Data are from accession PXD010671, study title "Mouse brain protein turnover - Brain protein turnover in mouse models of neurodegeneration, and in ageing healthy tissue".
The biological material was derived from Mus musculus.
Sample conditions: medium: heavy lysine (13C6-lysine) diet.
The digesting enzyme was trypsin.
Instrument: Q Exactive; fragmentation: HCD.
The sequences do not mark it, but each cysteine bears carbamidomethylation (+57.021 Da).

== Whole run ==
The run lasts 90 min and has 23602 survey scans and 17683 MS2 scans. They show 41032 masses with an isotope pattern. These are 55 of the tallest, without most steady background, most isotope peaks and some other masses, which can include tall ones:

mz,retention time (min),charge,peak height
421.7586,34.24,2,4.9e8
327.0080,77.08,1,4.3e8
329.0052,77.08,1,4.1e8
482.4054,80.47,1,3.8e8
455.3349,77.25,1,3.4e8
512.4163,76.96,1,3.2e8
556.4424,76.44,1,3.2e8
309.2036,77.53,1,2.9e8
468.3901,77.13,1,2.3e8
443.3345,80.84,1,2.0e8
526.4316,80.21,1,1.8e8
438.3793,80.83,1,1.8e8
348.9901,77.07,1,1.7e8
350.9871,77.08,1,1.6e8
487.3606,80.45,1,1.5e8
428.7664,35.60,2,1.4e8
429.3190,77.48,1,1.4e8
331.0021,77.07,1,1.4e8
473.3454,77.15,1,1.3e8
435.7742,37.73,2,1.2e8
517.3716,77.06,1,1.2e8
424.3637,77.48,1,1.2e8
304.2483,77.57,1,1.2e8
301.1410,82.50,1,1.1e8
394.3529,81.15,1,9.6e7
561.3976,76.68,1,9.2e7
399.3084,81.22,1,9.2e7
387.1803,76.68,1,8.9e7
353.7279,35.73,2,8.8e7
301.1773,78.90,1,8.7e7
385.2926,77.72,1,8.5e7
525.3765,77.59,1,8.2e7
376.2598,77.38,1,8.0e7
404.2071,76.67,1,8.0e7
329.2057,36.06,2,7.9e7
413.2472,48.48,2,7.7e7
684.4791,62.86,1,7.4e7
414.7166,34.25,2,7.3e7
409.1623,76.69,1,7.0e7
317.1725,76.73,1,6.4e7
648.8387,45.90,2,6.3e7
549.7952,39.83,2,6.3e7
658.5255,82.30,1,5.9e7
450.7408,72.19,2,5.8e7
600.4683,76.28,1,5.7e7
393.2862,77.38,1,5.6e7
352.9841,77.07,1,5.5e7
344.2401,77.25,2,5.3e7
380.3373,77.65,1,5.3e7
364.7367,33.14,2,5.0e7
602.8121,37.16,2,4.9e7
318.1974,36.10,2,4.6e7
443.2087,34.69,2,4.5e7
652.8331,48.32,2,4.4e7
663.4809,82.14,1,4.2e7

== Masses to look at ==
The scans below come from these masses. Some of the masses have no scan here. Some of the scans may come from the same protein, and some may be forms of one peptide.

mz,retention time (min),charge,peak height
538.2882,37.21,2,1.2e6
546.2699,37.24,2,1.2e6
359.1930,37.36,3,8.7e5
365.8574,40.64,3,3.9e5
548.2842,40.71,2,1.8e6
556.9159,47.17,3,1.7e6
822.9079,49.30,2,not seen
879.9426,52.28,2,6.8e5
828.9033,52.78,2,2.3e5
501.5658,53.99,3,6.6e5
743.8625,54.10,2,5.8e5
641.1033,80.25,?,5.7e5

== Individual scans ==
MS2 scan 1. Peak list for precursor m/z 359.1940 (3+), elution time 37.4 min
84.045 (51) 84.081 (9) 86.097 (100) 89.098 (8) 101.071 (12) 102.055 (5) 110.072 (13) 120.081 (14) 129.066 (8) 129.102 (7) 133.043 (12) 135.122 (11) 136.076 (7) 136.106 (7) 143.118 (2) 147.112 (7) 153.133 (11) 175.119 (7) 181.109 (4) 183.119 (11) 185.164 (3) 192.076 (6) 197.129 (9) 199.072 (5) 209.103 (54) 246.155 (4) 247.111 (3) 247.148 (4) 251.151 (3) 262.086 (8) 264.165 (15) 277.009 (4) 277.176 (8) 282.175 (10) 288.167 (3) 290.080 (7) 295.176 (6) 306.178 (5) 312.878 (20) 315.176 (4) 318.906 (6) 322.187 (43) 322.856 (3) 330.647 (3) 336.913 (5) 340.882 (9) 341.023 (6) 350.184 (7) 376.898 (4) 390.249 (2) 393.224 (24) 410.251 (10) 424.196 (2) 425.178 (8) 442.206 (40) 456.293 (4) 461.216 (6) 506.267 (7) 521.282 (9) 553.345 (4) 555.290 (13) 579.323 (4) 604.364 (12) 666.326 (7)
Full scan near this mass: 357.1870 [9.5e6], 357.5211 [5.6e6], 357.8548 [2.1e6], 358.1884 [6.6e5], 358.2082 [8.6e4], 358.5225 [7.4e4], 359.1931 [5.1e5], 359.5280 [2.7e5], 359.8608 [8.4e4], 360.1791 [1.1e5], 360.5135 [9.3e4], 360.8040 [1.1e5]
Best hit: AHIAQLCEK[Label:13C(6)]
Assignment confidence: confident, 99%
Protein: Clathrin heavy chain 1 (Cltc, Q68FD5)
Fragment annotation: 153.133 [y1], 282.175 [y2], 442.206 [y3], 555.290 [y4], 209.103 [b2], 322.187 [b3], 393.224 [b4], 521.282 [b5], 135.122 [y1-H2O], 136.106 [y1-NH3], 264.165 [y2-H2O], 424.196 [y3-H2O], 425.178 [y3-NH3], 666.326 [y5-NH3], 181.109 [a2], 251.151 [internal HI], 262.086 [internal CE-CO], 290.080 [internal CE], 84.045 [immonium E-H2O], 86.097 [immonium L/I], 101.071 [immonium Q], 102.055 [immonium E], 110.072 [immonium H], 133.043 [immonium C(cam)]

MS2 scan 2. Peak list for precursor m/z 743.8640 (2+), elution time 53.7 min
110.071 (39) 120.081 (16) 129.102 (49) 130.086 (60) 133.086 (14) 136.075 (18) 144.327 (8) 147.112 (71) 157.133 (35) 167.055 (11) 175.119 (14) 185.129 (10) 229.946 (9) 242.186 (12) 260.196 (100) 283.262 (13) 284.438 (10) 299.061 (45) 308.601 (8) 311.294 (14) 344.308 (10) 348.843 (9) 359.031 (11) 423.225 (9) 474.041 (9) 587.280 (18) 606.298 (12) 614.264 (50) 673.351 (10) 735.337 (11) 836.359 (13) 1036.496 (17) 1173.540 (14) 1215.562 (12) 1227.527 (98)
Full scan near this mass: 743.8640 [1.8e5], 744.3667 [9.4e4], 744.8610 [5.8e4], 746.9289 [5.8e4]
Best hit: ALEHFTDLYDIK and a sodium ion in place of a proton (+21.982 Da), position not fixed by the fragments
Assignment confidence: probable, 90%
Protein: Clathrin heavy chain 1 (Cltc, Q68FD5)
Fragment annotation: 147.112 [y1], 260.196 [y2], 673.351 [y5], 1036.496 [y8], 1173.540 [y9], 587.280 [y9^2], 185.129 [b2], 1227.527 [b10], 614.264 [b10^2], 129.102 [y1-H2O], 130.086 [y1-NH3], 242.186 [y2-H2O], 157.133 [a2], 110.071 [immonium H], 120.081 [immonium F], 136.075 [immonium Y]

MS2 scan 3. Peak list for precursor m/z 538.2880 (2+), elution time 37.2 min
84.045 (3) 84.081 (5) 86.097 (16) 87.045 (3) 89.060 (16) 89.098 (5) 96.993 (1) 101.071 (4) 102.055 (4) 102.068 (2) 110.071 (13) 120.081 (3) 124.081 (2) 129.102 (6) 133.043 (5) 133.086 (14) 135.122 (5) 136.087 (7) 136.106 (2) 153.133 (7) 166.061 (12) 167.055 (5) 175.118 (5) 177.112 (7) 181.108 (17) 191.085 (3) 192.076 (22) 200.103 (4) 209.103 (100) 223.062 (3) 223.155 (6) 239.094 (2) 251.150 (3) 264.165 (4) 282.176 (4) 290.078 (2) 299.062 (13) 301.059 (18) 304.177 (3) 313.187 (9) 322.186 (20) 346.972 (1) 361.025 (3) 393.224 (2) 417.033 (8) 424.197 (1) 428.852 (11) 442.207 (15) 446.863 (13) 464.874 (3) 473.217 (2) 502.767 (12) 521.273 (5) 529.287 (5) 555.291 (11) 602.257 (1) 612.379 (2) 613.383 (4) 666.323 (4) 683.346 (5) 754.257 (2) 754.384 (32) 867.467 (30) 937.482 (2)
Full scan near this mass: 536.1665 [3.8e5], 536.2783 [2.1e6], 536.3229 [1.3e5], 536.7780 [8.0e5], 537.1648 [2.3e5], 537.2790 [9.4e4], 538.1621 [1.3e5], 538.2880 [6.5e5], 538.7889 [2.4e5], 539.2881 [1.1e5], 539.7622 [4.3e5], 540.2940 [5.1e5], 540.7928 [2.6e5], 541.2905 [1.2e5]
The same neutral mass as scan 1, in a different charge state and at about the same time. The peaks in common include scan 1's b2, b3, b4, y1, y2, y3 and y4.
Best hit: AHIAQLCEK[Label:13C(6)]
Assignment confidence: confident, 99%
Protein: Clathrin heavy chain 1 (Cltc, Q68FD5)
Fragment annotation: 153.133 [y1], 282.176 [y2], 442.207 [y3], 555.291 [y4], 683.346 [y5], 754.384 [y6], 867.467 [y7], 502.767 [y8^2], 209.103 [b2], 322.186 [b3], 393.224 [b4], 135.122 [y1-H2O], 136.106 [y1-NH3], 264.165 [y2-H2O], 424.197 [y3-H2O], 666.323 [y5-NH3], 304.177 [b3-H2O], 181.108 [a2], 200.103 [internal AQ], 223.155 [internal HI-CO], 251.150 [internal HI], 290.078 [internal CE], 313.187 [internal IAQ], 473.217 [internal AQLC], 84.045 [immonium E-H2O], 86.097 [immonium L/I], 101.071 [immonium Q], 102.055 [immonium E], 110.071 [immonium H], 133.043 [immonium C(cam)]

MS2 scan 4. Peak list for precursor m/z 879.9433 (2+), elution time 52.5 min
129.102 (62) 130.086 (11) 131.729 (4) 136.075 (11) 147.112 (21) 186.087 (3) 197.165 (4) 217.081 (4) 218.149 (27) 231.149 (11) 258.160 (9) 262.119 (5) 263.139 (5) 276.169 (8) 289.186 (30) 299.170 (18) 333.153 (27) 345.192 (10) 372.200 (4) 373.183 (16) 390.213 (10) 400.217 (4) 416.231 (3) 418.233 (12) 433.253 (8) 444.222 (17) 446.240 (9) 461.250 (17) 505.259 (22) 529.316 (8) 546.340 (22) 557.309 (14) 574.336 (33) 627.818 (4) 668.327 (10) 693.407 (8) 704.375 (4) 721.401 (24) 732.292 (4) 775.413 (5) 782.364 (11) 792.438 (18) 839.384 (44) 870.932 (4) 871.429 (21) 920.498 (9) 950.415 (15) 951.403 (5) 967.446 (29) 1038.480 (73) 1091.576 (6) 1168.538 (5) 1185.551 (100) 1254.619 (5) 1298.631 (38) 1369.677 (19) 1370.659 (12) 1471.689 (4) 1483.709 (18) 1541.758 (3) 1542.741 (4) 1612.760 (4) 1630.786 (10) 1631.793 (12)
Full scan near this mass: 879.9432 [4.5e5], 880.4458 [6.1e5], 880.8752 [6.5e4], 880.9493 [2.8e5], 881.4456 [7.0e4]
Best hit: KFNALFAQGNYSEAAK
Assignment confidence: confident, 99%
Protein: Clathrin heavy chain 1 (Cltc, Q68FD5)
Fragment annotation: 147.112 [y1], 218.149 [y2], 289.186 [y3], 418.233 [y4], 505.259 [y5], 668.327 [y6], 782.364 [y7], 839.384 [y8], 967.446 [y9], 1038.480 [y10], 1185.551 [y11], 1298.631 [y12], 1369.677 [y13], 1483.709 [y14], 1630.786 [y15], 276.169 [b2], 390.213 [b3], 461.250 [b4], 574.336 [b5], 721.401 [b6], 792.438 [b7], 920.498 [b8], 1091.576 [b10], 1254.619 [b11], 627.818 [b11^2], 1541.758 [b14], 1612.760 [b15], 129.102 [y1-H2O], 130.086 [y1-NH3], 400.217 [y4-H2O], 950.415 [y9-NH3], 1168.538 [y11-NH3], 258.160 [b2-H2O], 372.200 [b3-H2O], 373.183 [b3-NH3], 444.222 [b4-NH3], 557.309 [b5-NH3], 704.375 [b6-NH3], 775.413 [b7-NH3], 433.253 [a4], 546.340 [a5], 693.407 [a6], 870.932 [p-H2O^2], 871.429 [p-NH3^2], 186.087 [internal NA], 217.081 [internal SE], 262.119 [internal FN], 299.170 [internal NAL], 333.153 [internal FNA], 446.240 [internal FNAL], 136.075 [immonium Y], 1631.793 [y15 isotope]

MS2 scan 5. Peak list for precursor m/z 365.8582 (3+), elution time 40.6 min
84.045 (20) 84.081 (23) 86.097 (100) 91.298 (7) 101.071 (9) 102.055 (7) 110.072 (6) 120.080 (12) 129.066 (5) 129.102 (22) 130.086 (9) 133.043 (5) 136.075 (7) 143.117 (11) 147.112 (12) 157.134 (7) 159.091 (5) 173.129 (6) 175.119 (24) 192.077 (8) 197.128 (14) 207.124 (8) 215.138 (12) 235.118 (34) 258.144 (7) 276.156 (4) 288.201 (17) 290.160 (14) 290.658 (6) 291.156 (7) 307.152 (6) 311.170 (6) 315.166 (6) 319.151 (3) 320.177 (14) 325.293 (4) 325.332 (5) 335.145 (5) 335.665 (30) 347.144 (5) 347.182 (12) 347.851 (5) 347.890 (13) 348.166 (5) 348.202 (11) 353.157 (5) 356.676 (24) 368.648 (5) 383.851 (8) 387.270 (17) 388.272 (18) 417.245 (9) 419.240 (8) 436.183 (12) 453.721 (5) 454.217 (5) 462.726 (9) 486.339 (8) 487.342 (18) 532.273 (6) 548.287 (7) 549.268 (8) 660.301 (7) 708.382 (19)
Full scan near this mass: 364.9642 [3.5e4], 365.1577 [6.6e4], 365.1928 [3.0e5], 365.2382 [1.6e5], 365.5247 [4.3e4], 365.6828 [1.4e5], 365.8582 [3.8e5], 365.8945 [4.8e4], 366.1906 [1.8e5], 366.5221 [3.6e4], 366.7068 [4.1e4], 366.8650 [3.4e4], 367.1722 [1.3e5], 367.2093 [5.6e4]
Best hit: [Delta:H(2)C(2)]-AHIAQLCEK
Assignment confidence: probable, 85%
Alternative assignments: anything else [unlikely, 15%]
Protein: Clathrin heavy chain 1 (Cltc, Q68FD5)
Fragment annotation: 147.112 [y1], 276.156 [y2], 436.183 [y3], 549.268 [y4], 235.118 [b2], 348.202 [b3], 419.240 [b4], 129.102 [y1-H2O], 130.086 [y1-NH3], 258.144 [y2-H2O], 660.301 [y5-NH3], 207.124 [a2], 84.045 [immonium E-H2O], 84.081 [immonium K-NH3], 86.097 [immonium L/I], 101.071 [immonium Q], 102.055 [immonium E], 110.072 [immonium H], 133.043 [immonium C(cam)]

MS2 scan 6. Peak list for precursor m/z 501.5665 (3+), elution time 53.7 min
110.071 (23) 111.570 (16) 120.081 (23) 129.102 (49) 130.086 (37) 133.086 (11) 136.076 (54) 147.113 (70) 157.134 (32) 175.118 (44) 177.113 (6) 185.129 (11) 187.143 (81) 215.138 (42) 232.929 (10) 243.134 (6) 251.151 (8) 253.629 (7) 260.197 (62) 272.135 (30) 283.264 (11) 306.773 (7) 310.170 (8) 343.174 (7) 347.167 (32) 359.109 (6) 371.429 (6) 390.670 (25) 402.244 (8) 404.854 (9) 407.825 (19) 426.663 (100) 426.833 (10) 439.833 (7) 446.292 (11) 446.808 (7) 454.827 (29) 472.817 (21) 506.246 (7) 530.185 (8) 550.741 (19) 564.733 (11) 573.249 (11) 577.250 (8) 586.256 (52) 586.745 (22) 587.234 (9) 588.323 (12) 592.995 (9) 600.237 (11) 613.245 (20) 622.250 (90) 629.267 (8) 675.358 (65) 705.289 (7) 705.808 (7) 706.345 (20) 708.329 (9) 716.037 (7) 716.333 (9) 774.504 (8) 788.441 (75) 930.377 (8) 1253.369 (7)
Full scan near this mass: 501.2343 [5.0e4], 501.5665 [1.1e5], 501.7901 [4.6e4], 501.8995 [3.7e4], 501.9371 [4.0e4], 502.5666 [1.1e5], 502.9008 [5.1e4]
Against scan 2, the neutral mass is about 15.96 Da heavier. Shared peaks include scan 2's b2, y1 and y2. Moved by the same mass, divided by the ion's charge: that scan's b10^2 to 622.250.
Best hit: ALEHFTDLYDIK with a potassium ion in place of a proton (+37.956 Da); the site is not settled
Assignment confidence: probable, 90%
Protein: Clathrin heavy chain 1 (Cltc, Q68FD5)
Fragment annotation: 147.113 [y1], 260.197 [y2], 716.333 [y11^2], 185.129 [b2], 426.663 [b7^2], 564.733 [b9^2], 622.250 [b10^2], 129.102 [y1-H2O], 130.086 [y1-NH3], 613.245 [b10-H2O^2], 157.134 [a2], 110.071 [immonium H], 120.081 [immonium F], 136.076 [immonium Y]

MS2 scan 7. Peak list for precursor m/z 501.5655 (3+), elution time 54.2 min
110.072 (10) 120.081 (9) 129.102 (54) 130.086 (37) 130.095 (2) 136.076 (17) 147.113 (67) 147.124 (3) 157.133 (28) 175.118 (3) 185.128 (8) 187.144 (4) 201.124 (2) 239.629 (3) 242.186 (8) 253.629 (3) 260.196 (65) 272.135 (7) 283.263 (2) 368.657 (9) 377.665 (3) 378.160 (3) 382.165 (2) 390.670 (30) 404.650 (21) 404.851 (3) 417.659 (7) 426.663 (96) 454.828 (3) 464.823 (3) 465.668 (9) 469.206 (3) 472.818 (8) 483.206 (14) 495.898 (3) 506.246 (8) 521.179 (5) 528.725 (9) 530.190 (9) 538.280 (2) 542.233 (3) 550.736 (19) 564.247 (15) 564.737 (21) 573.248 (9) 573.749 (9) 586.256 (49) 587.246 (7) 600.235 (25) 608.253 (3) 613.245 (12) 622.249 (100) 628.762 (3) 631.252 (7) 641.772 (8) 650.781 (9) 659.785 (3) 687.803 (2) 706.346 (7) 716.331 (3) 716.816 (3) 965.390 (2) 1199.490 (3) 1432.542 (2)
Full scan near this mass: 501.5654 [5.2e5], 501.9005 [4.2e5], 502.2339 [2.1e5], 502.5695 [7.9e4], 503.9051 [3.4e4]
Same precursor as scan 6. A modification may sit on another residue here, which would move the fragments between the two sites. The peaks in common include that scan's b2, b7^2, b9^2, b10^2, y1, y2 and y11^2.
Best hit: ALEHFTDLYDIK and a calcium ion in place of two protons (+37.947 Da), position not fixed by the fragments
Assignment confidence: probable, 90%
Protein: Clathrin heavy chain 1 (Cltc, Q68FD5)
Fragment annotation: 147.113 [y1], 260.196 [y2], 538.280 [y4], 659.785 [y10^2], 716.331 [y11^2], 185.128 [b2], 426.663 [b7^2], 965.390 [b8], 483.206 [b8^2], 564.737 [b9^2], 622.249 [b10^2], 129.102 [y1-H2O], 130.086 [y1-NH3], 242.186 [y2-H2O], 650.781 [y10-H2O^2], 417.659 [b7-H2O^2], 613.245 [b10-H2O^2], 157.133 [a2], 110.072 [immonium H], 120.081 [immonium F], 136.076 [immonium Y]

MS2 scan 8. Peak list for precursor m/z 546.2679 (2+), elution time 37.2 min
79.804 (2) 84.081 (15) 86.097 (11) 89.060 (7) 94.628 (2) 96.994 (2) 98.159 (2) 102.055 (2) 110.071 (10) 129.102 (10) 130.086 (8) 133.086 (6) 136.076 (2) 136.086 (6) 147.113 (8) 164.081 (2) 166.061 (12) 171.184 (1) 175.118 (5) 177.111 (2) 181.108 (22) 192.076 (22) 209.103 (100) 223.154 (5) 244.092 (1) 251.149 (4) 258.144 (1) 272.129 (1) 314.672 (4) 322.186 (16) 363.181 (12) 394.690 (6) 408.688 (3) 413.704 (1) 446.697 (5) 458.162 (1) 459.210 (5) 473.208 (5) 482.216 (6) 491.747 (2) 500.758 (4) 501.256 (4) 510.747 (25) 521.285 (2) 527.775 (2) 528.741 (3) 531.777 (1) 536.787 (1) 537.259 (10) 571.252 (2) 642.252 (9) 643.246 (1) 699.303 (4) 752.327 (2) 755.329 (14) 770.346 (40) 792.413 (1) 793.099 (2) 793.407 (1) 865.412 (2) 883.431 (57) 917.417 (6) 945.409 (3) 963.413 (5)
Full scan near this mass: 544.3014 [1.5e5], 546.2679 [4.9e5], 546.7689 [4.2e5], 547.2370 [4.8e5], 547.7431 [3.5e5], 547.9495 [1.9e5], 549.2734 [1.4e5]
Relative to scan 3, this peptide measures about 15.96 Da heavier. Shared peaks include that scan's b2 and b3. Shifted by that mass: scan 3's y3 to 458.162, y4 to 571.252, y5 to 699.303, y6 to 770.346, y7 to 883.431.
Best hit: AHIAQLCEK with a sodium ion in place of a proton (+21.982 Da); the site is not settled
Assignment confidence: probable, 90%
Protein: Clathrin heavy chain 1 (Cltc, Q68FD5)
Fragment annotation: 147.113 [y1], 458.162 [y3], 571.252 [y4], 699.303 [y5], 770.346 [y6], 883.431 [y7], 510.747 [y8^2], 209.103 [b2], 322.186 [b3], 521.285 [b5], 945.409 [b8], 473.208 [b8^2], 129.102 [y1-H2O], 130.086 [y1-NH3], 752.327 [y6-H2O], 865.412 [y7-H2O], 181.108 [a2], 537.259 [p-H2O^2], 223.154 [internal HI-CO], 251.149 [internal HI], 84.081 [immonium K-NH3], 86.097 [immonium L/I], 110.071 [immonium H]

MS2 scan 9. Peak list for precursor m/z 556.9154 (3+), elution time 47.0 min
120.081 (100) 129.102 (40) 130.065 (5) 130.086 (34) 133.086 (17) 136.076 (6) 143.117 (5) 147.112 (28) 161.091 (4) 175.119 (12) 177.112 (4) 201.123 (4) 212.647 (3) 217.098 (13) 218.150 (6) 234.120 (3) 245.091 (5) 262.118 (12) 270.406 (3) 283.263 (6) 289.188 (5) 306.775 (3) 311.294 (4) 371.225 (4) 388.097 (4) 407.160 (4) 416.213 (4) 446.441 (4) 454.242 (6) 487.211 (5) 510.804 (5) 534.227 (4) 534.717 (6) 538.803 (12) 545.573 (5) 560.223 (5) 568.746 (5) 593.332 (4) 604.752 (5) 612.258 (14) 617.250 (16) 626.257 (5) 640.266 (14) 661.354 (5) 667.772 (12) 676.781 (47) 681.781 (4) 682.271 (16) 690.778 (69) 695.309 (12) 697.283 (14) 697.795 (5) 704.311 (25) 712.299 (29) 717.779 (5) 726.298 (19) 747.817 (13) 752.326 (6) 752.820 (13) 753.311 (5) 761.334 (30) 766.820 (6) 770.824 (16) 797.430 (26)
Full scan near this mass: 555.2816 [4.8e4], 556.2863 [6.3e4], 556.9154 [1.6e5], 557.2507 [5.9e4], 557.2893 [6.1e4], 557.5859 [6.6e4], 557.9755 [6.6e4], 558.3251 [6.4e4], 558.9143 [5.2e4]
Best hit: FNALFAQGNYSEAAK, carrying a calcium ion in place of two protons (+37.947 Da) at an undetermined site
Assignment confidence: possible, 40%
Alternative assignments: anything else [possible, 60%]
Protein: Clathrin heavy chain 1 (Cltc, Q68FD5), if the peptide is right
Fragment annotation: 147.112 [y1], 218.150 [y2], 289.188 [y3], 612.258 [y11^2], 704.311 [y13^2], 761.334 [y14^2], 262.118 [b2], 129.102 [y1-H2O], 130.086 [y1-NH3], 201.123 [y2-NH3], 695.309 [y13-H2O^2], 752.326 [y14-H2O^2], 752.820 [y14-NH3^2], 245.091 [b2-NH3], 234.120 [a2], 120.081 [immonium F], 136.076 [immonium Y]

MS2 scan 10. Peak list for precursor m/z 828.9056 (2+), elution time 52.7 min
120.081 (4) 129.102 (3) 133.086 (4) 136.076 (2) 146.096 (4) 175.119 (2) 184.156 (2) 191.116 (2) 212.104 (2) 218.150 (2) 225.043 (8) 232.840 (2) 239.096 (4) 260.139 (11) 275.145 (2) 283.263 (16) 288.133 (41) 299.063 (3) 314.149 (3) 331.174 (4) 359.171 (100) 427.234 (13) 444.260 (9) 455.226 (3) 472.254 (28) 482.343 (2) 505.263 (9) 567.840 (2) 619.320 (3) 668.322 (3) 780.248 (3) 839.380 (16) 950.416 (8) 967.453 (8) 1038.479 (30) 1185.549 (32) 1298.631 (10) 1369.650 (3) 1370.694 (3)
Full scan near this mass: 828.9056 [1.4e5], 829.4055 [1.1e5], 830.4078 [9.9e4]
Relative to scan 4, this peptide measures about 102.08 Da lighter. The peaks in common include scan 4's y2, y5, y6, y8, y9, y10, y11 and y12. Shifted by that mass: that scan's b3 to 288.133 (b2 here), b4 to 359.171 (b3 here), b5 to 472.254 (b4 here), b6 to 619.320 (b5 here).
Best hit: [Delta:H(2)C(2)]-FNALFAQGNYSEAAK
Assignment confidence: probable, 85%
Alternative assignments: anything else [unlikely, 15%]
Protein: Clathrin heavy chain 1 (Cltc, Q68FD5)
Fragment annotation: 218.150 [y2], 505.263 [y5], 668.322 [y6], 839.380 [y8], 967.453 [y9], 1038.479 [y10], 1185.549 [y11], 1298.631 [y12], 288.133 [b2], 359.171 [b3], 472.254 [b4], 619.320 [b5], 129.102 [y1-H2O], 950.416 [y9-NH3], 455.226 [b4-NH3], 146.096 [a1], 260.139 [a2], 331.174 [a3], 444.260 [a4], 120.081 [immonium F], 136.076 [immonium Y]

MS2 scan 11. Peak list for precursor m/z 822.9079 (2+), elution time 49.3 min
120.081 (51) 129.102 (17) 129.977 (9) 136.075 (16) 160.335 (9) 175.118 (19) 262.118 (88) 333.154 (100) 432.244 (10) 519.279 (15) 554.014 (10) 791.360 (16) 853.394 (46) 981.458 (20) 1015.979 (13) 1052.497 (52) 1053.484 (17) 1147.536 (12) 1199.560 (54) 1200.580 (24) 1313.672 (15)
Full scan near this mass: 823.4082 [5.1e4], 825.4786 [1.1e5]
Best hit: FNALFAQGNYSE[Methyl]AAK
Assignment confidence: probable, 85%
Alternative assignments: anything else [unlikely, 15%]
Protein: Clathrin heavy chain 1 (Cltc, Q68FD5)
Fragment annotation: 432.244 [y4], 519.279 [y5], 853.394 [y8], 981.458 [y9], 1052.497 [y10], 1199.560 [y11], 262.118 [b2], 333.154 [b3], 129.102 [y1-H2O], 120.081 [immonium F], 136.075 [immonium Y]

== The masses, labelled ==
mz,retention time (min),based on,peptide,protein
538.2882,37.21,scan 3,AHIAQLCEK[Label:13C(6)],Cltc
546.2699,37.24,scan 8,AHIAQLCEK + a sodium ion in place of a proton (+21.982 Da) (site open),Cltc
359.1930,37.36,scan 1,AHIAQLCEK[Label:13C(6)],Cltc
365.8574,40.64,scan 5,[Delta:H(2)C(2)]-AHIAQLCEK,Cltc
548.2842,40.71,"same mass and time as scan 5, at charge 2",[Delta:H(2)C(2)]-AHIAQLCEK,Cltc
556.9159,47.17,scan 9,FNALFAQGNYSEAAK with a calcium ion in place of two protons (+37.947 Da) (unlocalised) (only a guess),"Cltc, if the peptide is right"
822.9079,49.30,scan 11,FNALFAQGNYSE[Methyl]AAK,Cltc
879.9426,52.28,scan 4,KFNALFAQGNYSEAAK,Cltc
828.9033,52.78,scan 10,[Delta:H(2)C(2)]-FNALFAQGNYSEAAK,Cltc
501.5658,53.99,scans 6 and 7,"ALEHFTDLYDIK and a calcium ion in place of two protons (+37.947 Da), position not fixed by the fragments",Cltc
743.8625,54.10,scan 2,"ALEHFTDLYDIK, carrying a sodium ion in place of a proton (+21.982 Da) at an undetermined site",Cltc
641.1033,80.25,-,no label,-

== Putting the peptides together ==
- Scans 1, 2, 3, 4, 5, 6, 7, 8, 10 and 11: 4 peptides of Clathrin heavy chain 1 (Cltc, Q68FD5). These scans cover residues 367-382, 611-619 and 626-637 of its 1675 residues. Scan 9 may belong here too.